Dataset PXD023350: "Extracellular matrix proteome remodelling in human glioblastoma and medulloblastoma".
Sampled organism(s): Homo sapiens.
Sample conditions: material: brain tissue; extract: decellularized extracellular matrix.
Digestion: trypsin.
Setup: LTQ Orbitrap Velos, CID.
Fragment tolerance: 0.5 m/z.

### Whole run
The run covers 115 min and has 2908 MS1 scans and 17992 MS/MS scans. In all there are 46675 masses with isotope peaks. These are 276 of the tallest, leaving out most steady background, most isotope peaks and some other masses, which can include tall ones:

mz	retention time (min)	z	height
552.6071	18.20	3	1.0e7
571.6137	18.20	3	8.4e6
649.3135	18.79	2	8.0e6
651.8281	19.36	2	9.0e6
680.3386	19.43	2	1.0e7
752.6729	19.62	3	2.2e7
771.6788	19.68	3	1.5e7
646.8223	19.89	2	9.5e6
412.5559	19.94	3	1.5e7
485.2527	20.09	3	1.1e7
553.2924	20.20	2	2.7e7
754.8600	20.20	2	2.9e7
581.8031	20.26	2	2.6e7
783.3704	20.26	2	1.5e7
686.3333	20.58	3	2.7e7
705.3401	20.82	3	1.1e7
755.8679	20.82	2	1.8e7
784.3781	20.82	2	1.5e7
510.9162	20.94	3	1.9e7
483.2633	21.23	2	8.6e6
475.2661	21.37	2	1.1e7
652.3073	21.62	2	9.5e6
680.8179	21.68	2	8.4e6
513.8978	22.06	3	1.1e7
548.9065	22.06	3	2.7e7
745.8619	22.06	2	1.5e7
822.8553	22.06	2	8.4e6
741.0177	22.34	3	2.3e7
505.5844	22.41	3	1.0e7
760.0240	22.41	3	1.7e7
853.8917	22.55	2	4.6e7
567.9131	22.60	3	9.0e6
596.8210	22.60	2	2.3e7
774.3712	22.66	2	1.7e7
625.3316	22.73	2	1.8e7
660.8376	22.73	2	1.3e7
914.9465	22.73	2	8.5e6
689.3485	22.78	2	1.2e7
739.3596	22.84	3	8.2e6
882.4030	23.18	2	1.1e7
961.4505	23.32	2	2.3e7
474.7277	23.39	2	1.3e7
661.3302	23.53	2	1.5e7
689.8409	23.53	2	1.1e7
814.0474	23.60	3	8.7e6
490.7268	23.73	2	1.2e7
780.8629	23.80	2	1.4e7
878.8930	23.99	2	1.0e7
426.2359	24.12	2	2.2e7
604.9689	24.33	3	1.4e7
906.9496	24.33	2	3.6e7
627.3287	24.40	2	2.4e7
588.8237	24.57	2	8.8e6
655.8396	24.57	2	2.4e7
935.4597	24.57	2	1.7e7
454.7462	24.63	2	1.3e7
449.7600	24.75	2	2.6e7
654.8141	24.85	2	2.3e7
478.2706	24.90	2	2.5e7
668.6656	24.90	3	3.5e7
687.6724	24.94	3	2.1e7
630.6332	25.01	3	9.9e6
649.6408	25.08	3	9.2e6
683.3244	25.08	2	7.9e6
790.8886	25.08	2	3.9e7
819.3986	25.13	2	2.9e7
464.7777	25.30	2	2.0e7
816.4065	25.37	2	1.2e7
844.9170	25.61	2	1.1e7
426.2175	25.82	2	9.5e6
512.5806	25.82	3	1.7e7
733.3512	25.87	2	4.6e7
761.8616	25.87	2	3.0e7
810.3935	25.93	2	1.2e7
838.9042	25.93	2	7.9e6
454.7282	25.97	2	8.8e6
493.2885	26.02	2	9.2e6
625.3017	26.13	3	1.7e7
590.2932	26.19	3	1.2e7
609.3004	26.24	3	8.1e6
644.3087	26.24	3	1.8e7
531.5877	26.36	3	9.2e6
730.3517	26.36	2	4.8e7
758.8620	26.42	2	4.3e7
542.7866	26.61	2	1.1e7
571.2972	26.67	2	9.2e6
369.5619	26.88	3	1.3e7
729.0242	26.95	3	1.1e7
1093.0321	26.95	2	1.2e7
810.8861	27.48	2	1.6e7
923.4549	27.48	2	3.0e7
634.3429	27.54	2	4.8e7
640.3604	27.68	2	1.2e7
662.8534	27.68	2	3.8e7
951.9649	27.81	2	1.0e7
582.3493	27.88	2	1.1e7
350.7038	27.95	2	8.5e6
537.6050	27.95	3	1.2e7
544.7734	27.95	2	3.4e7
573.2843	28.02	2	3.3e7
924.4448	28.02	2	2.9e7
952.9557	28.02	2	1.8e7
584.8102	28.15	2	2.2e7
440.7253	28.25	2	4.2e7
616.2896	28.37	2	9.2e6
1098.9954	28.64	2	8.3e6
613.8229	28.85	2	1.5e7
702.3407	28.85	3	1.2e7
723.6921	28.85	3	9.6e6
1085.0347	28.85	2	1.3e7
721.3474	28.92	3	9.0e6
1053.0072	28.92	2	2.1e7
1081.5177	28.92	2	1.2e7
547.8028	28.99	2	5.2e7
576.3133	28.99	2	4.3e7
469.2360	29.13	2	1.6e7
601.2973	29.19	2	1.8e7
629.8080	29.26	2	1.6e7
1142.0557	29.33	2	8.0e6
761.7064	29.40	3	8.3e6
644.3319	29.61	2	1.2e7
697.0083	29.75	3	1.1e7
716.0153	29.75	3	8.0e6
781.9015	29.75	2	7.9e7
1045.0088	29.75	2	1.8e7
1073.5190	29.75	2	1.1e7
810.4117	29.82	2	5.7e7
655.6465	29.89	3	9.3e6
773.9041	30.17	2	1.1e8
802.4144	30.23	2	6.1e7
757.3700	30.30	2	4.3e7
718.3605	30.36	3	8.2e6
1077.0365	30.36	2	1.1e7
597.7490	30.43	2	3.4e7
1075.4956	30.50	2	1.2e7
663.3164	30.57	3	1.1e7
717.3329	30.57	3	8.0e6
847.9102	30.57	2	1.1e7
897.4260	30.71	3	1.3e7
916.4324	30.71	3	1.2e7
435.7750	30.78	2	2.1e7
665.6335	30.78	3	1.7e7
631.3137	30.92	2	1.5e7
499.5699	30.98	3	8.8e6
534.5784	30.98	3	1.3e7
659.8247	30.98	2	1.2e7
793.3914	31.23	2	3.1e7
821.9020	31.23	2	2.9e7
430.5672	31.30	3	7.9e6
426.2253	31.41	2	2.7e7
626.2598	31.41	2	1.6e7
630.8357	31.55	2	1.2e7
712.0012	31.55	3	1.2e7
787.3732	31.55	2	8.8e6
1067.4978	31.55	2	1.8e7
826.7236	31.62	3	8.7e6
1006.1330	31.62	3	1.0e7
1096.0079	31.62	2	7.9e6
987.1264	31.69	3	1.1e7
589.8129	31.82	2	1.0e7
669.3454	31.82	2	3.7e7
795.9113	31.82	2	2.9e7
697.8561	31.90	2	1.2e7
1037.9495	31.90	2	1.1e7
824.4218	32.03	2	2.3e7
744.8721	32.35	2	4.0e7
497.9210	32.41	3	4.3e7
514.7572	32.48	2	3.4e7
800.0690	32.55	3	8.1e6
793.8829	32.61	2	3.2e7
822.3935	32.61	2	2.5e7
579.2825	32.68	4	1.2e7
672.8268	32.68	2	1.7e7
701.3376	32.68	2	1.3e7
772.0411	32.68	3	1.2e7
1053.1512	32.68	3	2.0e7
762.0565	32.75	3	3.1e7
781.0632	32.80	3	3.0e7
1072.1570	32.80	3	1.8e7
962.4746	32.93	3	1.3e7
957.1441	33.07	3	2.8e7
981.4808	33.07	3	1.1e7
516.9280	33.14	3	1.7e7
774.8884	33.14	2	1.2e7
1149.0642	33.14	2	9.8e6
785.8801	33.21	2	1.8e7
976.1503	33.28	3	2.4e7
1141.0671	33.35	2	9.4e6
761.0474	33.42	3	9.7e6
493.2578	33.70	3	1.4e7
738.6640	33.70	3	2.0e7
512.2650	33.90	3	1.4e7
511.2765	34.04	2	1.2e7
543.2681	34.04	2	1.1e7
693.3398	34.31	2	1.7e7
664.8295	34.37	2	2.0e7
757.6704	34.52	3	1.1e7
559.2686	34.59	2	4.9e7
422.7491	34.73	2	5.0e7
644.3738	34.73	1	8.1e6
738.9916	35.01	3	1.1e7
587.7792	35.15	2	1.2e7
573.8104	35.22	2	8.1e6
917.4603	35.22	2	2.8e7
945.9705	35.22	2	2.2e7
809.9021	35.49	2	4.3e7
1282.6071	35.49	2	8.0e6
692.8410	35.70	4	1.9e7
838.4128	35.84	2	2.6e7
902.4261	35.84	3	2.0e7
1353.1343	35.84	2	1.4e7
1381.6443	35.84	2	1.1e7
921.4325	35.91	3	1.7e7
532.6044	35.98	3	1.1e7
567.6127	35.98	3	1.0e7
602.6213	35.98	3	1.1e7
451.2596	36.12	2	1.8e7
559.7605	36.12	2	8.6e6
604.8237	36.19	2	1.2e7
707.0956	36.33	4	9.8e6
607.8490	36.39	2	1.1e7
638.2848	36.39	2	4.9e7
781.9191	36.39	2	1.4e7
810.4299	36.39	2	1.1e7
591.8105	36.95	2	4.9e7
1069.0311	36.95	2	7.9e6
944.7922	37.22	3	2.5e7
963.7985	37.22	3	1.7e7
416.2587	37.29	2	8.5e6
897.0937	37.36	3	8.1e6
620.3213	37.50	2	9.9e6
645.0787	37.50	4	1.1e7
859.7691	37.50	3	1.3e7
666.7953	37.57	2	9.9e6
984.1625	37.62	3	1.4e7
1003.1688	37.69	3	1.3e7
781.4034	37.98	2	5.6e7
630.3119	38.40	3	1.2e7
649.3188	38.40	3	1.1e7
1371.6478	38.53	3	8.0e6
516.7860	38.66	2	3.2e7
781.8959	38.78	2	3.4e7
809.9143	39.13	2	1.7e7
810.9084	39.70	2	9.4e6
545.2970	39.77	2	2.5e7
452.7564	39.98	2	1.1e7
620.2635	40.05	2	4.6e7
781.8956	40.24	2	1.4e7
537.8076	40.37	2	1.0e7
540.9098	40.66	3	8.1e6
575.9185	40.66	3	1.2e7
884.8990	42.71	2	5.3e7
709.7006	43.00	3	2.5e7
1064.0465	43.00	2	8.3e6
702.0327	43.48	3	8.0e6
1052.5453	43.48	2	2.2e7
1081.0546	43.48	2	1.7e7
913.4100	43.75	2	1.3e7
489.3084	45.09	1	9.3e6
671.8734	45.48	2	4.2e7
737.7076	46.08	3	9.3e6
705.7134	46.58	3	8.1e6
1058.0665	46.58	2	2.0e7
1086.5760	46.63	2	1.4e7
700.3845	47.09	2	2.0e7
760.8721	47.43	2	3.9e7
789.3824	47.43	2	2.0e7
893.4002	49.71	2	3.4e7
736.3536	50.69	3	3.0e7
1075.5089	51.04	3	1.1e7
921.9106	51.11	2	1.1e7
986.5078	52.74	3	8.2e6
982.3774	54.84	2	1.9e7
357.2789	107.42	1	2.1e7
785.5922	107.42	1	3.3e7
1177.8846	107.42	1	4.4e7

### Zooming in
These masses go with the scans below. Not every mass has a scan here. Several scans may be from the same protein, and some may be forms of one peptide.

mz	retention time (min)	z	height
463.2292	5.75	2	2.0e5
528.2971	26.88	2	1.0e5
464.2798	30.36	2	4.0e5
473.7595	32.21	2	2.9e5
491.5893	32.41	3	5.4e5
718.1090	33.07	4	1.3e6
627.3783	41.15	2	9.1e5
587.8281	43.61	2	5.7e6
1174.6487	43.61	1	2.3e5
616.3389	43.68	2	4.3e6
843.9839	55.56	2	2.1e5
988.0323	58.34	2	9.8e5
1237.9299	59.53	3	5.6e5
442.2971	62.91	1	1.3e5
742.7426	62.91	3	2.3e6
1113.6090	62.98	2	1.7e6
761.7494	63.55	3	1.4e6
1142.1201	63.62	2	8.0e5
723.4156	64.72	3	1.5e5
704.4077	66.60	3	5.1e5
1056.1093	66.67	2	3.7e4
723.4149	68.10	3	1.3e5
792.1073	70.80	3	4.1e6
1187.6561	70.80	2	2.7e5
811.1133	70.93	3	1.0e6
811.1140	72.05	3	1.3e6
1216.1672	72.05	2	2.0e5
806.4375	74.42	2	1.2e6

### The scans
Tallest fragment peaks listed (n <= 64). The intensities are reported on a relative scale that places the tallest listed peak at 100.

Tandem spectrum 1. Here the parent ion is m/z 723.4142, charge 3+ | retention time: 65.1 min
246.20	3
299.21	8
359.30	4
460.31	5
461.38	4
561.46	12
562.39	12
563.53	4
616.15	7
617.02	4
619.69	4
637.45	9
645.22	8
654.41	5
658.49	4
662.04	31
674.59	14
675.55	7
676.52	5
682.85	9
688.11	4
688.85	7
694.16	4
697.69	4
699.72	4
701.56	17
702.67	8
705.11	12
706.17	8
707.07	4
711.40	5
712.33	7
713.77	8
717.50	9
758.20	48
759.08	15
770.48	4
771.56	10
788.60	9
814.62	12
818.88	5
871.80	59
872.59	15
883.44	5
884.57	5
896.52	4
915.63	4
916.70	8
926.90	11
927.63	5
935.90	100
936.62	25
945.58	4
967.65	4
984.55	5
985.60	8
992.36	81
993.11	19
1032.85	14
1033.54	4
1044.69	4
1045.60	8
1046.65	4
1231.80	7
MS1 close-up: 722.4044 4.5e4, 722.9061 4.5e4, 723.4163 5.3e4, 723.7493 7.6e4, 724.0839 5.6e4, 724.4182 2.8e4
Candidates, best first:
1. NALQNIILYH[+57.0215]LTPGVFIGK, 0.65
What each peak is:
y7^2: 359.30
y12^2: 701.56
y13^2: 758.20
y14^2: 814.62
y15^2: 871.80
y16^2: 935.90
y17^2: 992.36
y17^3: 662.04
b6: 654.41
b6-NH3: 637.45
b16^2 or y16-H2O^2: 926.90

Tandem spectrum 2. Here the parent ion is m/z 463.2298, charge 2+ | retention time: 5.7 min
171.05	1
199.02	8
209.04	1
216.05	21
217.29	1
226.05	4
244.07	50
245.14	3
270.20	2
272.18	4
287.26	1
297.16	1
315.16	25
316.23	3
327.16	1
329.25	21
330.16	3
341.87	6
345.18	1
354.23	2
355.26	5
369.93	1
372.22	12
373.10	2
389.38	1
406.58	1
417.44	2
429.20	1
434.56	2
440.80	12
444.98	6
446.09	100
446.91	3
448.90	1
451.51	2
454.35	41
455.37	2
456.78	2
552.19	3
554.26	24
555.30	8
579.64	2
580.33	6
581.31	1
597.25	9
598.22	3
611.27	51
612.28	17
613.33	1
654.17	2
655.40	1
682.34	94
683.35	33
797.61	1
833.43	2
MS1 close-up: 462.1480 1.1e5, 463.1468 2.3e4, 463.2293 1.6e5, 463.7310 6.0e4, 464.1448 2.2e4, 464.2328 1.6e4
Candidates, best first:
1. GE[+57.0215]AGPQGPR, 0.40
2. [+57.0215]-GEAGPQGPR, 0.25
What each peak is (best match):
y2: 272.18
y3: 329.25
y5: 554.26
y6: 611.27
y7: 682.34
y7^2: 341.87
b2: 244.07
b3: 315.16
b4: 372.22
b6: 597.25
b2-H2O: 226.05
b4-H2O: 354.23
b6-NH3: 580.33
a2: 216.05
parent-H2O^2: 454.35
b4 M+1: 373.10
y5 M+1: 555.30
b6-NH3 M+1: 581.31
b6 M+1: 598.22
y6 M+1: 612.28
y7 M+1: 683.35

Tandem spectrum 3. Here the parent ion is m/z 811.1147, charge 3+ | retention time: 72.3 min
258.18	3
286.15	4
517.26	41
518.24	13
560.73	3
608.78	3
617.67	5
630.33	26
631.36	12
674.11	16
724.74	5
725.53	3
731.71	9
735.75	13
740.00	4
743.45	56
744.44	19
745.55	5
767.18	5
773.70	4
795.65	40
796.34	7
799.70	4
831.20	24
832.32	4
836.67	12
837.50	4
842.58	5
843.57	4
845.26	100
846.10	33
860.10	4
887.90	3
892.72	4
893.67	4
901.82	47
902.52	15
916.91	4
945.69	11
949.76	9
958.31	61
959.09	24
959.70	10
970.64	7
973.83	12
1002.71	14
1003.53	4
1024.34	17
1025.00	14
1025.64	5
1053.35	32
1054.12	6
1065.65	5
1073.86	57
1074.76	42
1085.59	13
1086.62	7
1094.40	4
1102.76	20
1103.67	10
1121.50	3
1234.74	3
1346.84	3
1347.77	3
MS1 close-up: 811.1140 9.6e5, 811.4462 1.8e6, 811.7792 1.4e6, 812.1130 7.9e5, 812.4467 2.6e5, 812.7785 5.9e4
Candidates, best first:
1. D[+57.0215]IVTNNGVIHLIDQVLIPDSAK, 0.30
2. [+57.0215]-DIVTNNGVIHLIDQVLIPDSAK, 0.30
What each peak is (best match):
y5: 517.26
y6: 630.33
y7: 743.45
y8: 842.58
y9: 970.64
y10: 1085.59
y15^2: 831.20
y18^2: 973.83
y19^2: 1024.34
y20^2: 1073.86
b2: 286.15
b11^2: 617.67
b12: 1346.84
b12^2: 674.11
b13^2: 731.71
b14^2: 795.65
b15^2: 845.26
b16^2: 901.82
b17^2: 958.31
a2: 258.18
y5 M+1: 518.24
y6 M+1: 631.36
y7 M+1: 744.44
y8 M+1: 843.57
y10 M+1: 1086.62
b12 M+1: 1347.77

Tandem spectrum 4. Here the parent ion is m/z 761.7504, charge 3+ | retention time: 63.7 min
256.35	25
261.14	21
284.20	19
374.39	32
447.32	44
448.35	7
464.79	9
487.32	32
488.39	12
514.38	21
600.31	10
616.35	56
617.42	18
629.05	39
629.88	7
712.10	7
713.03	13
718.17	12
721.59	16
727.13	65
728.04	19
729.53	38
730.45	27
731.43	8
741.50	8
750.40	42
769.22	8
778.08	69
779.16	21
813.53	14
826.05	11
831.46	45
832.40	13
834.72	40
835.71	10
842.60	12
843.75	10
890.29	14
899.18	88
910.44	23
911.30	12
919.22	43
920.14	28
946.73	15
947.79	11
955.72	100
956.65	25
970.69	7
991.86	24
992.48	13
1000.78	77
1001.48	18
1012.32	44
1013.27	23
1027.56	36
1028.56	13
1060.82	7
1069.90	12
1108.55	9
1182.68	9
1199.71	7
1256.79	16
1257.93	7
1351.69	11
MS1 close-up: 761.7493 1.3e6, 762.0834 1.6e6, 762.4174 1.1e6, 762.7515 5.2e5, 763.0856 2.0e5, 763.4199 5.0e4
Candidates, best first:
1. [+57.0215]-LLYPADTPVGNDQLLEILNK, 0.65
What each peak is:
y2: 261.14
y3: 374.39
y4: 487.32
y5: 616.35
y6: 729.53
y7: 842.60
y8: 970.69
y10: 1199.71
y11: 1256.79
y11^2: 629.05
y13^2: 727.13
y17^2: 919.22
y18^2: 1000.78
b2: 284.20
b3: 447.32
b7: 831.46
b8^2: 464.79
b9: 1027.56
b13^2: 721.59
b14^2: 778.08
b15^2: 834.72
b16^2: 899.18
b17^2: 955.72
b18^2: 1012.32
y10-NH3: 1182.68
y13-H2O^2: 718.17
b7-H2O: 813.53
b17-H2O^2: 946.73
b3 M+1: 448.35
y4 M+1: 488.39
y5 M+1: 617.42
b7 M+1: 832.40
b9 M+1: 1028.56
y11 M+1: 1257.93

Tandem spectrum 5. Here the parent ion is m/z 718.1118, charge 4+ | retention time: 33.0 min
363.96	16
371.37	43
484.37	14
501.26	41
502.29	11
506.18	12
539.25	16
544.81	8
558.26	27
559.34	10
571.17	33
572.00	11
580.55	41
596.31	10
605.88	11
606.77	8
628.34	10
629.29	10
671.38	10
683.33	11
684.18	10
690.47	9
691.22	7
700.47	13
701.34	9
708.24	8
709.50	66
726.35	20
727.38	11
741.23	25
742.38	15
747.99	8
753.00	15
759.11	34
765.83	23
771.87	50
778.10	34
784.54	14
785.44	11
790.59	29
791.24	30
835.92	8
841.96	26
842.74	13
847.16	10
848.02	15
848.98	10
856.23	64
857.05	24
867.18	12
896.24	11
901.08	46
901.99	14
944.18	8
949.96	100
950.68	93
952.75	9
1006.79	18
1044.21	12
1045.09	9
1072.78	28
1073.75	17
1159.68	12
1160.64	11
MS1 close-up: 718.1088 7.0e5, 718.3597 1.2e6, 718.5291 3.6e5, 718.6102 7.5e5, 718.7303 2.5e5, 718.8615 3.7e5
Candidates, best first:
1. GLTGPIGPP[+15.9949]GPAGAP[+15.9949]GDKGESGPSGPAGPTGAR, 0.30
What each peak is:
y5: 501.26
y6: 558.26
y7: 629.29
y8: 726.35
y19^2: 856.23
y19^3: 571.17
y26^3: 759.11
b6: 539.25
b7: 596.31
b13^2: 544.81
b14: 1159.68
b24^2: 1044.21
b25^2: 1072.78
y11^2 or y5-NH3: 484.37
b18-H2O^2 or y27^3: 778.10
y5 M+1: 502.29
y6 M+1: 559.34
y8 M+1: 727.38

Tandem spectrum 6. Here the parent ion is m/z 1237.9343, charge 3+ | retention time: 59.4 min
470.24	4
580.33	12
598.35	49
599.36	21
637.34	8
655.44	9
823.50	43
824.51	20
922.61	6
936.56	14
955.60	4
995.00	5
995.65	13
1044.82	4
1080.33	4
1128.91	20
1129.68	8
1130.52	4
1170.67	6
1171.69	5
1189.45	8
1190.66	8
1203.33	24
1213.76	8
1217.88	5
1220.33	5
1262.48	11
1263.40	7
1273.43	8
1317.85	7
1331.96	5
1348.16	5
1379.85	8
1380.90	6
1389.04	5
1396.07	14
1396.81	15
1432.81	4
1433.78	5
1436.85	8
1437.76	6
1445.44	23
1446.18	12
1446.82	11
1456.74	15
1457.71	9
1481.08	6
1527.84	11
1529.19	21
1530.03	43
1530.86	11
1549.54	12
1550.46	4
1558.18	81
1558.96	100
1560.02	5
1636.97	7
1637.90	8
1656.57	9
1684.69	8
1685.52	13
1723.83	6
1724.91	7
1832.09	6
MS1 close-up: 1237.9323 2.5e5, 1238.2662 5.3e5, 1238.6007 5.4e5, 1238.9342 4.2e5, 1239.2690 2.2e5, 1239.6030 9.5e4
Candidates, best first: none found

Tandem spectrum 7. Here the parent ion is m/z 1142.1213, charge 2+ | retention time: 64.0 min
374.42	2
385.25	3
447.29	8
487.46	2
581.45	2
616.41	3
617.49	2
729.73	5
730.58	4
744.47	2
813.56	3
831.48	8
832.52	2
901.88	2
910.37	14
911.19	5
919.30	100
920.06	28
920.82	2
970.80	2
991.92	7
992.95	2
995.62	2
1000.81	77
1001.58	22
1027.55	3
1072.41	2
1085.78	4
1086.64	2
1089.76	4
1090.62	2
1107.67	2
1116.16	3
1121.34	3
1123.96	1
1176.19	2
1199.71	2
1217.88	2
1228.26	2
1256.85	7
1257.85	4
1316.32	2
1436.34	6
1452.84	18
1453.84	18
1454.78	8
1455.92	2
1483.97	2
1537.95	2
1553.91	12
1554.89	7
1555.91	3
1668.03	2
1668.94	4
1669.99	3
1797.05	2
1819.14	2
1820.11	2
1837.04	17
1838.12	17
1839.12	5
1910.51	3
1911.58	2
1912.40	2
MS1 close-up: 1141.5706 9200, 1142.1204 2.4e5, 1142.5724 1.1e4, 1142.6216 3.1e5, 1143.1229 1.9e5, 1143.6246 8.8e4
Candidates, best first:
1. [+57.0215]-LLYPADTPVGNDQLLEILNK, 0.70
What each peak is:
y3: 374.42
y4: 487.46
y5: 616.41
y9: 1085.78
y11: 1256.85
y13: 1452.84
y14: 1553.91
y15: 1668.94
y17: 1837.04
y17^2: 919.30
y18^2: 1000.81
b3: 447.29
b7: 831.48
b9: 1027.55
b14: 1554.89
b16: 1797.05
y17-H2O: 1819.14
b7-H2O: 813.56
y17-H2O^2 or b8-H2O: 910.37
b7 M+1: 832.52
y9 M+1: 1086.64
y11 M+1: 1257.85
y13 M+1: 1453.84
b14 M+1: 1555.91
y15 M+1: 1669.99
y17-H2O M+1: 1820.11
y17 M+1: 1838.12

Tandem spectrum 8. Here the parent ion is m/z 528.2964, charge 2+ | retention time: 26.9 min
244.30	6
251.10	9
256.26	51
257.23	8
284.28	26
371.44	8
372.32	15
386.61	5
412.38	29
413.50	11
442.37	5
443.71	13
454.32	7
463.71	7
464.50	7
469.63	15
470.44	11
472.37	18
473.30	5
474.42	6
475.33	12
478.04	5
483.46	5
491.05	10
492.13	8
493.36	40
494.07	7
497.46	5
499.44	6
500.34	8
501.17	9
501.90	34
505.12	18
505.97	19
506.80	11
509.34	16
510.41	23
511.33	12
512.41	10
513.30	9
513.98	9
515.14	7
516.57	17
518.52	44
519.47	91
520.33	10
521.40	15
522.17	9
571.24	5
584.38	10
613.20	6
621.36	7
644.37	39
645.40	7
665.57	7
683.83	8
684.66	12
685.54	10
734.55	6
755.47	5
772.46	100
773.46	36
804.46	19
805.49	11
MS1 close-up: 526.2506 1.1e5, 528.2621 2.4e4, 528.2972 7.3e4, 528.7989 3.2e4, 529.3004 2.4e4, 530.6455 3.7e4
Candidates, best first:
1. [+57.0215]-LLQGDTPVR, 0.85
What each peak is:
y3: 371.44
y4: 472.37
y6: 644.37
y7: 772.46
b2: 284.28
b3: 412.38
b5: 584.38
y4-H2O: 454.32
y7-NH3: 755.47
a2 or y2-H2O: 256.26
parent-H2O^2: 519.47
b3 M+1: 413.50
y4 M+1: 473.30
y6 M+1: 645.40
y7 M+1: 773.46

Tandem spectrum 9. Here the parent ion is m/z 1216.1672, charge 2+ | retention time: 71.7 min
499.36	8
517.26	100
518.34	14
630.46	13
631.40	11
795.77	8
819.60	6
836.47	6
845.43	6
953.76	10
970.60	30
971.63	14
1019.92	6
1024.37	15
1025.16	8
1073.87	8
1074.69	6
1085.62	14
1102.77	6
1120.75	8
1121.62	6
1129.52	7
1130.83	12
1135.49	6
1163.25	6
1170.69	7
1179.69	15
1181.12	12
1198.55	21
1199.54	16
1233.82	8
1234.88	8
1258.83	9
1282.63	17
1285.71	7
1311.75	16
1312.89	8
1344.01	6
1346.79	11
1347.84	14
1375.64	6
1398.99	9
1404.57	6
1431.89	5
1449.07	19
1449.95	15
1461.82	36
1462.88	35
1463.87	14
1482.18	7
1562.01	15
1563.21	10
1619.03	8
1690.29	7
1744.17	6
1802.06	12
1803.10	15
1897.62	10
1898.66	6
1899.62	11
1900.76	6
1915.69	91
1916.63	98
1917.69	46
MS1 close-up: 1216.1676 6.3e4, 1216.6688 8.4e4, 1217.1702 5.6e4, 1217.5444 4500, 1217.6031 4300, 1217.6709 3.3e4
Candidates, best first:
1. [+57.0215]-DIVTNNGVIHLIDQVLIPDSAK, 0.60
2. D[+57.0215]IVTNNGVIHLIDQVLIPDSAK, 0.10
What each peak is (best match):
y5: 517.26
y6: 630.46
y9: 970.60
y10: 1085.62
y12: 1311.75
y14: 1562.01
y19^2: 1024.37
y20^2: 1073.87
b10: 1120.75
b11: 1233.82
b12: 1346.79
b13: 1461.82
b16: 1802.06
y5-H2O: 499.36
y13-NH3: 1431.89
b10-H2O: 1102.77
y5 M+1: 518.34
y9 M+1: 971.63
b10 M+1: 1121.62
y12 M+1: 1312.89
b13 M+1: 1462.88
y14 M+1: 1563.21
b16 M+1: 1803.10

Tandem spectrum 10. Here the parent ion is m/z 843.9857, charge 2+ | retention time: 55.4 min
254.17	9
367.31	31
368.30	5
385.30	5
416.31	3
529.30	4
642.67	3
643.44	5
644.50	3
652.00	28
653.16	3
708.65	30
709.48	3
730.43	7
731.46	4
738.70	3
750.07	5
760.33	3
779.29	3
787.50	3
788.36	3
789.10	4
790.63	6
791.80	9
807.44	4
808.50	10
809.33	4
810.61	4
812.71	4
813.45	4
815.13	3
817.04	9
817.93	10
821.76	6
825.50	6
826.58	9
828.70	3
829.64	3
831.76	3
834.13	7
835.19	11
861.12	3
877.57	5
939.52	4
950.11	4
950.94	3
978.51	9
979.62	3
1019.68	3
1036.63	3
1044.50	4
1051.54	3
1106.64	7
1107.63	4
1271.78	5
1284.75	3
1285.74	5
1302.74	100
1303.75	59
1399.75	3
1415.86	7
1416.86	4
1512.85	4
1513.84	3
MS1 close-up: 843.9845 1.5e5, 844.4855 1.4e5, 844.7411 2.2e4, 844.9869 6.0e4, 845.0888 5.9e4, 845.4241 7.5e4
Candidates, best first:
1. [+57.0215]-ITIPVQTFSNLQIR, 0.65
What each peak is:
y3: 416.31
y4: 529.30
y5: 643.44
y6: 730.43
y7: 877.57
y8: 978.51
y9: 1106.64
y11: 1302.74
y11^2: 652.00
y12: 1415.86
y12^2: 708.65
b3: 385.30
b6: 709.48
b7: 810.61
b9: 1044.50
b11: 1271.78
b12: 1399.75
b13: 1512.85
y11-H2O: 1284.75
y11-NH3: 1285.74
b2-H2O: 254.17
b3-H2O: 367.31
b8-H2O: 939.52
parent-H2O^2: 835.19
y5 M+1: 644.50
y6 M+1: 731.46
y8 M+1: 979.62
y9 M+1: 1107.63
y11 M+1: 1303.75
y12 M+1: 1416.86
b13 M+1: 1513.84

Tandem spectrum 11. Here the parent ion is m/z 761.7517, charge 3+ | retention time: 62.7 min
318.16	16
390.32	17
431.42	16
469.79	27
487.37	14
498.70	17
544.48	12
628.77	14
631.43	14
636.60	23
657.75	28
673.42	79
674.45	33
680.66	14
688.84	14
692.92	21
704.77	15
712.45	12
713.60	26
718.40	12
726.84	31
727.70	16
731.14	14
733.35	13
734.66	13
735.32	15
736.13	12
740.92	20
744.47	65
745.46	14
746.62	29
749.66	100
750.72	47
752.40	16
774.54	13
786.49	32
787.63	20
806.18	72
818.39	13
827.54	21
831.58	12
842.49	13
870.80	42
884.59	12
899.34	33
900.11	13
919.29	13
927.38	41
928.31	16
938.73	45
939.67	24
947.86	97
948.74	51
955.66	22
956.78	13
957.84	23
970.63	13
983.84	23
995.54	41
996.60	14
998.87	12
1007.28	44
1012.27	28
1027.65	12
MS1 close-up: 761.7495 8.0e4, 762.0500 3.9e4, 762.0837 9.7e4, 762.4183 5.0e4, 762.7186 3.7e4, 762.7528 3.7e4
Candidates, best first: unassigned

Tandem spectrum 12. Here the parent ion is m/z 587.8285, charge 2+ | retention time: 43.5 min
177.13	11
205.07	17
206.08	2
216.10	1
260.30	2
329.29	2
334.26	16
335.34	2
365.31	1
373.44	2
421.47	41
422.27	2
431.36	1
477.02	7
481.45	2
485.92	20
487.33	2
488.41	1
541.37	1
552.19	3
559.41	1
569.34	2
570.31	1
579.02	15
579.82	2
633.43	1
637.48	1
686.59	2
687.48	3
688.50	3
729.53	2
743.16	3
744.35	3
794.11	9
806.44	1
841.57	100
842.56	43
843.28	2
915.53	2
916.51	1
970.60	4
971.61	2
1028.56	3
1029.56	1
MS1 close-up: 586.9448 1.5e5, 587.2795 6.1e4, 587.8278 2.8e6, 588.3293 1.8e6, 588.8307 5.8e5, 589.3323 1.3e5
Candidates, best first:
1. GFEPGVTNILK, 0.99
What each peak is:
y2: 260.30
y4: 487.33
y6: 687.48
y8: 841.57
y8^2: 421.47
y9: 970.60
y9^2: 485.92
b2: 205.07
b3: 334.26
b9: 915.53
b10: 1028.56
y9-H2O^2: 477.02
b6-H2O: 569.34
a2: 177.13
parent-H2O^2: 579.02
y8 M+1: 842.56
b9 M+1: 916.51
y9 M+1: 971.61
b10 M+1: 1029.56

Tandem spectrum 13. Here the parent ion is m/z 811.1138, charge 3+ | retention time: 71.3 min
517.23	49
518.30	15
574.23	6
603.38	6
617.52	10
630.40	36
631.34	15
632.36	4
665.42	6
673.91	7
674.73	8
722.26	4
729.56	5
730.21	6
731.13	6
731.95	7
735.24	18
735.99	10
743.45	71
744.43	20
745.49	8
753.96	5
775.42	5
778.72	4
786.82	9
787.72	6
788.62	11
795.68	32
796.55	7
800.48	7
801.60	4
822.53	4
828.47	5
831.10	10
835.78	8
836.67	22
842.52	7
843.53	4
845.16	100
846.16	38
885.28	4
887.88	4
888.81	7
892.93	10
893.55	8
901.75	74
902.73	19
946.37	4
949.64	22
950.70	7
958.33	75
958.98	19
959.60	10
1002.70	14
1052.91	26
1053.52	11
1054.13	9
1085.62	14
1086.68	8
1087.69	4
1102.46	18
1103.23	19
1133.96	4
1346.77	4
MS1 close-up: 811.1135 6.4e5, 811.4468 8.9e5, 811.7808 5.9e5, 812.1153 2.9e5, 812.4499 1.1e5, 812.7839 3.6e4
Candidates, best first:
1. DIVTNNGVIH[+57.0215]LIDQVLIPDSAK, 0.30
What each peak is:
y5: 517.23
y6: 630.40
y7: 743.45
y8: 842.52
y10: 1085.62
y19^2: 1052.91
y20^3: 735.24
b11^2: 617.52
b12: 1346.77
b12^2: 673.91
b14^2: 795.68
b15^2: 845.16
b16^2: 901.75
b17^2: 958.33
y20^2 or b10-H2O: 1102.46
y5 M+1: 518.30
y6 M+1: 631.34
y7 M+1: 744.43
y8 M+1: 843.53
y10 M+1: 1086.68

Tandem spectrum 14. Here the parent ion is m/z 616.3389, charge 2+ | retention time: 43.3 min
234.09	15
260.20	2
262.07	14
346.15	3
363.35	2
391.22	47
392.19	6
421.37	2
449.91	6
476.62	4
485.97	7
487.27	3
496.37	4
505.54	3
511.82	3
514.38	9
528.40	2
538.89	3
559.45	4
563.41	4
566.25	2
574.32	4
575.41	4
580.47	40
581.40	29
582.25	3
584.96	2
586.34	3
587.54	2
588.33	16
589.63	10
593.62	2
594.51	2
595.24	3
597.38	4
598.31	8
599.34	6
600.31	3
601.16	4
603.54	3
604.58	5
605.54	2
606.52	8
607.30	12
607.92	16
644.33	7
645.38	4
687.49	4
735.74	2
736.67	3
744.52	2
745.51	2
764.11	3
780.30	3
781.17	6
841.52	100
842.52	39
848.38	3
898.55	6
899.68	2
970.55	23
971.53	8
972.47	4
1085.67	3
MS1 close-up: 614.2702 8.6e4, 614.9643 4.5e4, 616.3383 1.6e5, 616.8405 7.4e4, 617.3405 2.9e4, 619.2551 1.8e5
Relative to scan 12, this peptide measures about 57.02 Da heavier. Shared peaks include that scan's y2, y4, y6, y8 and y9. Shifted by that mass: scan 12's b2 to 262.07, b3 to 391.22, b10 to 1085.67.
Candidates, best first:
1. [+57.0215]-GFEPGVTNILK, 0.70
What each peak is:
y2: 260.20
y4: 487.27
y5: 588.33
y6: 687.49
y7: 744.52
y8: 841.52
y9: 970.55
b2: 262.07
b3: 391.22
b6: 644.33
b10: 1085.67
a2: 234.09
parent-H2O^2: 607.30
b3 M+1: 392.19
y8 M+1: 842.52
y9 M+1: 971.53

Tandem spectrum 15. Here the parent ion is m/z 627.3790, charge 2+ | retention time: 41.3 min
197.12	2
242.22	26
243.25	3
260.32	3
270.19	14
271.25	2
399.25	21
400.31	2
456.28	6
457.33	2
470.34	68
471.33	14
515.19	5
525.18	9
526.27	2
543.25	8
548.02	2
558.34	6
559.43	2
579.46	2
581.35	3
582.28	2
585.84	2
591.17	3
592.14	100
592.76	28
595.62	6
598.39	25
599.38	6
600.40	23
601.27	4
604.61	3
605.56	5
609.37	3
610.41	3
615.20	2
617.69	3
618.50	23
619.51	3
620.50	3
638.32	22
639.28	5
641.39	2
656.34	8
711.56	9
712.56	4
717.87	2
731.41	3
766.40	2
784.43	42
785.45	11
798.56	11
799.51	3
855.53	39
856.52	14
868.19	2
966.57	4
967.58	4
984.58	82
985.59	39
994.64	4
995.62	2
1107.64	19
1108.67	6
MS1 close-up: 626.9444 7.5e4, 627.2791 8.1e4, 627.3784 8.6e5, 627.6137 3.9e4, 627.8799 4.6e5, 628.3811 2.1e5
Candidates, best first:
1. [+57.0215]-VIEGSLQPIIK, 0.70
What each peak is:
y2: 260.32
y4: 470.34
y5: 598.39
y6: 711.56
y7: 798.56
y8: 855.53
y9: 984.58
b2: 270.19
b3: 399.25
b4: 456.28
b5: 543.25
b6: 656.34
b7: 784.43
b9: 994.64
b10: 1107.64
y5-NH3: 581.35
y9-NH3: 967.58
b5-H2O: 525.18
b6-H2O: 638.32
b7-H2O: 766.40
a2 or y2-H2O: 242.22
parent-H2O^2: 618.50
b3 M+1: 400.31
b4 M+1: 457.33
y4 M+1: 471.33
b5-H2O M+1: 526.27
y5 M+1: 599.38
b6-H2O M+1: 639.28
y6 M+1: 712.56
b7 M+1: 785.45
y7 M+1: 799.51
y8 M+1: 856.52
y9 M+1: 985.59
b9 M+1: 995.62
b10 M+1: 1108.67

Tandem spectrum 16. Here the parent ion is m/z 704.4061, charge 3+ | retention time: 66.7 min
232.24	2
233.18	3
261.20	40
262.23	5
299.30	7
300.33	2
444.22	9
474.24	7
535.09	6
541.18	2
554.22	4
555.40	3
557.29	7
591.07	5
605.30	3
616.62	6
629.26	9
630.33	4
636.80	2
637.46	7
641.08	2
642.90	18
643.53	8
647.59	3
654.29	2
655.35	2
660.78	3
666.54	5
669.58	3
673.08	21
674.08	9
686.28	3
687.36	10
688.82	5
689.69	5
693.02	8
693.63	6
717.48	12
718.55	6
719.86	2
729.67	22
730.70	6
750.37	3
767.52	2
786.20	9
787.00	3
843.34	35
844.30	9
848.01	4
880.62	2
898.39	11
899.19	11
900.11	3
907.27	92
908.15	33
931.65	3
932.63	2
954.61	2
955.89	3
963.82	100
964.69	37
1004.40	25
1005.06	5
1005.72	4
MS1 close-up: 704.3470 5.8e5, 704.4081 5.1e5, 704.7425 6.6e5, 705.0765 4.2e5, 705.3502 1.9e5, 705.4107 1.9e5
Candidates, best first:
1. NALQNIILYHLTPGVFIGK, 0.99
What each peak is:
y7: 717.48
y9: 931.65
y12^2: 673.08
y13^2: 729.67
y14^2: 786.20
y15^2: 843.34
y16^2: 907.27
y17^2: 963.82
y17^3: 642.90
b5: 541.18
b6: 654.29
b7: 767.52
b8: 880.62
b10^2: 591.07
b11^2: 647.59
b7-NH3: 750.37
b16^2 or y16-H2O^2: 898.39
y7 M+1: 718.55
y9 M+1: 932.63

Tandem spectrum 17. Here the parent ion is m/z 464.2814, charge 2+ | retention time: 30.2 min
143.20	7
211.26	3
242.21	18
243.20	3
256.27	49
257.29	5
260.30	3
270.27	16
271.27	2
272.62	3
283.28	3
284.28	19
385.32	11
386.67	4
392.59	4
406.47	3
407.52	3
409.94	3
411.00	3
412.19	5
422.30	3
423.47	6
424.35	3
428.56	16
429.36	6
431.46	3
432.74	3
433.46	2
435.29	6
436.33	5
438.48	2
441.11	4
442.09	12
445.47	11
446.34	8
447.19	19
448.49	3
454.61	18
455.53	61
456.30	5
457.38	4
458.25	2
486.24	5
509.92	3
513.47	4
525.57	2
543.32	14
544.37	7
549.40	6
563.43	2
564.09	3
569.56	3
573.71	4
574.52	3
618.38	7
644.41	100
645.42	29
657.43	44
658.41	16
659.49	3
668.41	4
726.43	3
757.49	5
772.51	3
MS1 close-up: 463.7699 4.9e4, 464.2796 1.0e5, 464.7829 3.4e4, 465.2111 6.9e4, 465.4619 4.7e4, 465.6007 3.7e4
Candidates, best first:
1. [+57.0215]-IITGPEIK, 0.65
What each peak is:
y2: 260.30
y4: 486.24
y5: 543.32
y6: 644.41
y7: 757.49
b2: 284.28
b3: 385.32
b6: 668.41
y2-H2O: 242.21
a1: 143.20
a2: 256.27
parent-H2O^2: 455.53
y6 M+1: 645.42

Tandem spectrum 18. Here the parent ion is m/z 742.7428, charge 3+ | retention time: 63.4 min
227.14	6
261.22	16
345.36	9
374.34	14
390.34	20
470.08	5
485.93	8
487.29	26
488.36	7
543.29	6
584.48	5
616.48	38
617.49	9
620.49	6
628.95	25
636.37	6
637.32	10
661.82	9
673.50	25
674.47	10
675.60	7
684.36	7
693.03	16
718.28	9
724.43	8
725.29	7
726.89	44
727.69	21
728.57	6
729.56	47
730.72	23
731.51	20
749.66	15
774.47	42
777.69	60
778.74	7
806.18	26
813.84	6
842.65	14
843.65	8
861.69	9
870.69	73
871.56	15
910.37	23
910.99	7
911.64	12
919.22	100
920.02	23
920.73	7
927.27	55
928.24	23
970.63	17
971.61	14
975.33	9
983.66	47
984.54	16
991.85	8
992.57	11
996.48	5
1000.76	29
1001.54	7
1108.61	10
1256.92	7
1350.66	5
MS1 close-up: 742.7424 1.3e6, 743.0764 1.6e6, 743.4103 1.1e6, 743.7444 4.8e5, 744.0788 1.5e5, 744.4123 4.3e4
Candidates, best first:
1. LLYPADTPVGNDQLLEILNK, 0.99
What each peak is:
y2: 261.22
y3: 374.34
y5: 616.48
y6: 729.56
y7: 842.65
y13^2: 726.89
y14^2: 777.69
y17^2: 919.22
y18^2: 1000.76
b2: 227.14
b3: 390.34
b6: 673.50
b7: 774.47
b13^2: 693.03
b14^2: 749.66
b15^2: 806.18
b17^2: 927.27
b18^2: 983.66
y8^2 or b9^2: 485.93
b4 or y4: 487.29
y11^2 or b12^2: 628.95
b16-H2O^2 or y16-H2O^2: 861.69
y16^2 or b16^2: 870.69
y8 or b9: 970.63
y5 M+1: 617.49
b6 M+1: 674.47
y6 M+1: 730.72
y7 M+1: 843.65

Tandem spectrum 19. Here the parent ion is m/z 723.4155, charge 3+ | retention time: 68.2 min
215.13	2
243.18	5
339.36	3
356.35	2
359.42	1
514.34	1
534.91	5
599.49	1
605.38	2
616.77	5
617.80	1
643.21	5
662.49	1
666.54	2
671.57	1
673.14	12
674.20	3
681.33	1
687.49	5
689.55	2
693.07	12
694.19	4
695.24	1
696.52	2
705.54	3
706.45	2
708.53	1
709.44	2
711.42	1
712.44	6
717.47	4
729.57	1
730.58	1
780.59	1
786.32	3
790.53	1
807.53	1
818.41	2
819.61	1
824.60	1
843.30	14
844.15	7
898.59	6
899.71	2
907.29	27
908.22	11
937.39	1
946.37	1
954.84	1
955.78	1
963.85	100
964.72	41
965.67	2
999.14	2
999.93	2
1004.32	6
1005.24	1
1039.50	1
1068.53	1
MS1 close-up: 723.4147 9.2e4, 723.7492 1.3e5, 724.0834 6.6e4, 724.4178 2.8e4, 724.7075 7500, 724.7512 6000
Against scan 16, this peptide measures about 57.03 Da heavier. Recurring here: that scan's y12^2, y14^2, y15^2, y16^2 and y17^2.
Candidates, best first:
1. [+57.0215]-NALQNIILYHLTPGVFIGK, 0.85
What each peak is:
y10^2: 534.91
y11^2: 616.77
y12^2: 673.14
y14^2: 786.32
y15^2: 843.30
y16^2: 907.29
y17^2: 963.85
y18^2: 999.14
b2: 243.18
b3: 356.35
b3-NH3: 339.36
a2: 215.13

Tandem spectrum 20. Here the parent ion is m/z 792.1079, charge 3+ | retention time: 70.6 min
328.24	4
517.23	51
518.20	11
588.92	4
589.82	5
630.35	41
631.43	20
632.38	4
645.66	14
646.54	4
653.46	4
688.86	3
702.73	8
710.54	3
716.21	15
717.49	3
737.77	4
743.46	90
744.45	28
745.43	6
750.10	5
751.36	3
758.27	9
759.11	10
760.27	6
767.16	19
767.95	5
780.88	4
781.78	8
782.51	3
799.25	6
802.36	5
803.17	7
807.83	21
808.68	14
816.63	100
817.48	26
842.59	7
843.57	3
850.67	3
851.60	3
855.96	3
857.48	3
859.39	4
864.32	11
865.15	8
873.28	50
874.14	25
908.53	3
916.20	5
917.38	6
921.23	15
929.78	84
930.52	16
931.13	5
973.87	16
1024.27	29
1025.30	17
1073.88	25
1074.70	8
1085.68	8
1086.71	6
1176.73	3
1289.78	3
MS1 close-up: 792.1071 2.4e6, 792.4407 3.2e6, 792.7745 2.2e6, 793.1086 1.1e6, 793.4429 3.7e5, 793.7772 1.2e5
Candidates, best first:
1. DIVTNNGVIHLIDQVLIPDSAK, 0.99
What each peak is:
y5: 517.23
y6: 630.35
y7: 743.46
y8: 842.59
y10: 1085.68
y14^2: 781.78
y18^2: 973.87
y19^2: 1024.27
y20^2: 1073.88
b3: 328.24
b11: 1176.73
b11^2: 588.92
b12: 1289.78
b12^2: 645.66
b14^2: 767.16
b15^2: 816.63
b16^2: 873.28
b17^2: 929.78
b9-H2O: 908.53
y20^3 or y13-H2O^2: 716.21
b14-H2O^2 or b14-NH3^2: 758.27
b15-H2O^2 or b15-NH3^2: 807.83
b16-H2O^2 or b16-NH3^2: 864.32
y5 M+1: 518.20
y6 M+1: 631.43
y7 M+1: 744.45
y8 M+1: 843.57
y10 M+1: 1086.71

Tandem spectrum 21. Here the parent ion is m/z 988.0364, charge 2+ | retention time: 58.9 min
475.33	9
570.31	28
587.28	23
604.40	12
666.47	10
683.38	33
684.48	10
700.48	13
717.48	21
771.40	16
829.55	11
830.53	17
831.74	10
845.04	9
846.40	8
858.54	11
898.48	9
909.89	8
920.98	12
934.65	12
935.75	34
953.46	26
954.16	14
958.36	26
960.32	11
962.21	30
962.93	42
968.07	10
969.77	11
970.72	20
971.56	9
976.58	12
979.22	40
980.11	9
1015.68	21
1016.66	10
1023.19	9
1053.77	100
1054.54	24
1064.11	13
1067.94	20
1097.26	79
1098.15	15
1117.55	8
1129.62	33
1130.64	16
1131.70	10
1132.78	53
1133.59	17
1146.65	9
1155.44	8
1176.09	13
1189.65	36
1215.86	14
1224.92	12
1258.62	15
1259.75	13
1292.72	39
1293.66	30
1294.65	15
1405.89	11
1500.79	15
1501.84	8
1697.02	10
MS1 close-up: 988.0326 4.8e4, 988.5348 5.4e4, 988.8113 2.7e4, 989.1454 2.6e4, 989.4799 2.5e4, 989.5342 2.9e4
Candidates, best first:
1. [+57.0215]-VGLNELYNGQILETIGGK, 0.60
2. VGLNE[+57.0215]LYNGQILETIGGK, 0.05
What each peak is (best match):
y5: 475.33
y6: 604.40
y7: 717.48
y8: 830.53
y10: 1015.68
y11: 1129.62
y12: 1292.72
y13: 1405.89
b5: 570.31
b6: 683.38
b7: 846.40
b11: 1258.62
b13: 1500.79
y6-NH3: 587.28
y7-NH3: 700.48
a10: 1117.55
parent-H2O^2: 979.22
b6 M+1: 684.48
y10 M+1: 1016.66
y11 M+1: 1130.64
b11 M+1: 1259.75
y12 M+1: 1293.66
b13 M+1: 1501.84

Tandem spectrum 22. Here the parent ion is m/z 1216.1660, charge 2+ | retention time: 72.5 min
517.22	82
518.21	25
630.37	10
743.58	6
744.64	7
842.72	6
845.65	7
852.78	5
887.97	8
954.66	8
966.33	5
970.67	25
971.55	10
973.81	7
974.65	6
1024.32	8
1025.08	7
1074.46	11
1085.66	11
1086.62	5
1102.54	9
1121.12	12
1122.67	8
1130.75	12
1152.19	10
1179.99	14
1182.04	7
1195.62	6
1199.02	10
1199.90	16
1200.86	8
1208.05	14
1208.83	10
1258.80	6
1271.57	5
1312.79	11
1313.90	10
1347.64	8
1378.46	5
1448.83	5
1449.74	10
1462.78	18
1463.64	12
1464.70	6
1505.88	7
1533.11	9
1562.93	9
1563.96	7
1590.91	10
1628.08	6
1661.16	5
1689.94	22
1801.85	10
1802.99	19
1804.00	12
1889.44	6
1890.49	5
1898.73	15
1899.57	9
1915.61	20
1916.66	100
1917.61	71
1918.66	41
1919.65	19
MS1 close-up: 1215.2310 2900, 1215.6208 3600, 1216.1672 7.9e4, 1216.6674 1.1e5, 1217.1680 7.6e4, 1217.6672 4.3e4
Against scan 20, this peptide measures about 57.02 Da heavier. Recurring here: that scan's y5, y6, y10, y18^2 and y19^2.
Candidates, best first:
1. [+57.0215]-DIVTNNGVIHLIDQVLIPDSAK, 0.65
2. D[+57.0215]IVTNNGVIHLIDQVLIPDSAK, 0.05
What each peak is (best match):
y5: 517.22
y6: 630.37
y9: 970.67
y10: 1085.66
y13: 1448.83
y15: 1661.16
y18^2: 973.81
y19^2: 1024.32
b16: 1801.85
y21-H2O^2: 1121.12
b9-NH3: 966.33
b10-H2O: 1102.54
parent-NH3^2: 1208.05
y5 M+1: 518.21
y9 M+1: 971.55
y10 M+1: 1086.62

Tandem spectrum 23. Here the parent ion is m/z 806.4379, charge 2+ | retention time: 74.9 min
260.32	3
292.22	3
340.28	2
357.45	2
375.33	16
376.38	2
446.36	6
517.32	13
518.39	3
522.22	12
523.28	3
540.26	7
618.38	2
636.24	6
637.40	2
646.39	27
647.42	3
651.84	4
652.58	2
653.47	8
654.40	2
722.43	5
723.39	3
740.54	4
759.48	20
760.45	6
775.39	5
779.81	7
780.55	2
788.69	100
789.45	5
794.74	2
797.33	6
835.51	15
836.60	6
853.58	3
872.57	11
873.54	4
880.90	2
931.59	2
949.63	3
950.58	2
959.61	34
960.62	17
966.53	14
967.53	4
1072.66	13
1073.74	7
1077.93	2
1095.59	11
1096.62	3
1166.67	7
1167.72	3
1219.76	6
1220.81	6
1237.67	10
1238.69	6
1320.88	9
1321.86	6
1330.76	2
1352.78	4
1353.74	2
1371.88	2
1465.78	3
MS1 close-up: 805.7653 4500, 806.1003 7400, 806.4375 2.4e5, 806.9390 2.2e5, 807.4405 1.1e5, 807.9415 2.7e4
Candidates, best first:
1. [+57.0215]-FSTFLSLLEAADLK, 0.60
What each peak is:
y2: 260.32
y3: 375.33
y4: 446.36
y5: 517.32
y6: 646.39
y7: 759.48
y8: 872.57
y9: 959.61
y10: 1072.66
y12: 1320.88
b2: 292.22
b4: 540.26
b5: 653.47
b6: 740.54
b7: 853.58
b8: 966.53
b9: 1095.59
b10: 1166.67
b11: 1237.67
b12: 1352.78
b13: 1465.78
b4-H2O: 522.22
b6-H2O: 722.43
b7-H2O: 835.51
y3 M+1: 376.38
y5 M+1: 518.39
y6 M+1: 647.42
b5 M+1: 654.40
y7 M+1: 760.45
b7-H2O M+1: 836.60
y8 M+1: 873.54
y9 M+1: 960.62
b8 M+1: 967.53
y10 M+1: 1073.74
b9 M+1: 1096.62
b10 M+1: 1167.72
b11 M+1: 1238.69
y12 M+1: 1321.86
b12 M+1: 1353.74

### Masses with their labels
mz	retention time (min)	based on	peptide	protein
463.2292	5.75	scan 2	GE[+57.0215]AGPQGPR (only a guess)	COL1A1, if the peptide is right
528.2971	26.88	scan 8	[+57.0215]-LLQGDTPVR	POSTN
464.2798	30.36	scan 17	[+57.0215]-IITGPEIK (uncertain)	POSTN, if the peptide is right
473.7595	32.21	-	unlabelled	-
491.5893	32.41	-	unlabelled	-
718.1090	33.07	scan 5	GLTGPIGPP[+15.9949]GPAGAP[+15.9949]GDKGESGPSGPAGPTGAR (only a guess)	COL1A1, if the peptide is right
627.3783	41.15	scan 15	[+57.0215]-VIEGSLQPIIK (uncertain)	POSTN, if the peptide is right
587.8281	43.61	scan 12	GFEPGVTNILK	POSTN
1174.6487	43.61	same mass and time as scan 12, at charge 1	GFEPGVTNILK	POSTN
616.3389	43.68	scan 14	[+57.0215]-GFEPGVTNILK (uncertain)	POSTN, if the peptide is right
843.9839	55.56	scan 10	[+57.0215]-ITIPVQTFSNLQIR (uncertain)	GFAP, if the peptide is right
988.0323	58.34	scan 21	[+57.0215]-VGLNELYNGQILETIGGK (uncertain)	POSTN, if the peptide is right
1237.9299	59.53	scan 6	unlabelled	-
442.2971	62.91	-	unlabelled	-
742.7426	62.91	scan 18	LLYPADTPVGNDQLLEILNK	POSTN
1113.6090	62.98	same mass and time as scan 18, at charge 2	LLYPADTPVGNDQLLEILNK	POSTN
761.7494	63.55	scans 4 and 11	[+57.0215]-LLYPADTPVGNDQLLEILNK (uncertain)	POSTN, if the peptide is right
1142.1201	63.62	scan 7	[+57.0215]-LLYPADTPVGNDQLLEILNK (uncertain)	POSTN, if the peptide is right
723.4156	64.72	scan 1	NALQNIILYH[+57.0215]LTPGVFIGK (uncertain)	POSTN, if the peptide is right
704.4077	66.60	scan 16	NALQNIILYHLTPGVFIGK	POSTN
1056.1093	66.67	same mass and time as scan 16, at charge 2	NALQNIILYHLTPGVFIGK	POSTN
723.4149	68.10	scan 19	[+57.0215]-NALQNIILYHLTPGVFIGK	POSTN
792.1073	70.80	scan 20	DIVTNNGVIHLIDQVLIPDSAK	POSTN
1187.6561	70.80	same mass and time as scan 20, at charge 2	DIVTNNGVIHLIDQVLIPDSAK	POSTN
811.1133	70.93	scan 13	DIVTNNGVIH[+57.0215]LIDQVLIPDSAK (only a guess)	POSTN, if the peptide is right
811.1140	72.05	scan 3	D[+57.0215]IVTNNGVIHLIDQVLIPDSAK (only a guess)	POSTN, if the peptide is right
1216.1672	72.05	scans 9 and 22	[+57.0215]-DIVTNNGVIHLIDQVLIPDSAK (uncertain)	POSTN, if the peptide is right
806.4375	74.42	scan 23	[+57.0215]-FSTFLSLLEAADLK (uncertain)	POSTN, if the peptide is right

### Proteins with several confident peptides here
- Scans 8, 12, 16, 18, 19 and 20: 5 peptides of Periostin (POSTN, Q15063). These scans cover residues 350-371, 557-586, 627-646 and 807-815 of its 836 residues. Scans 1, 3, 4, 7, 9, 13, 14, 15, 17, 21, 22 and 23 may belong here too.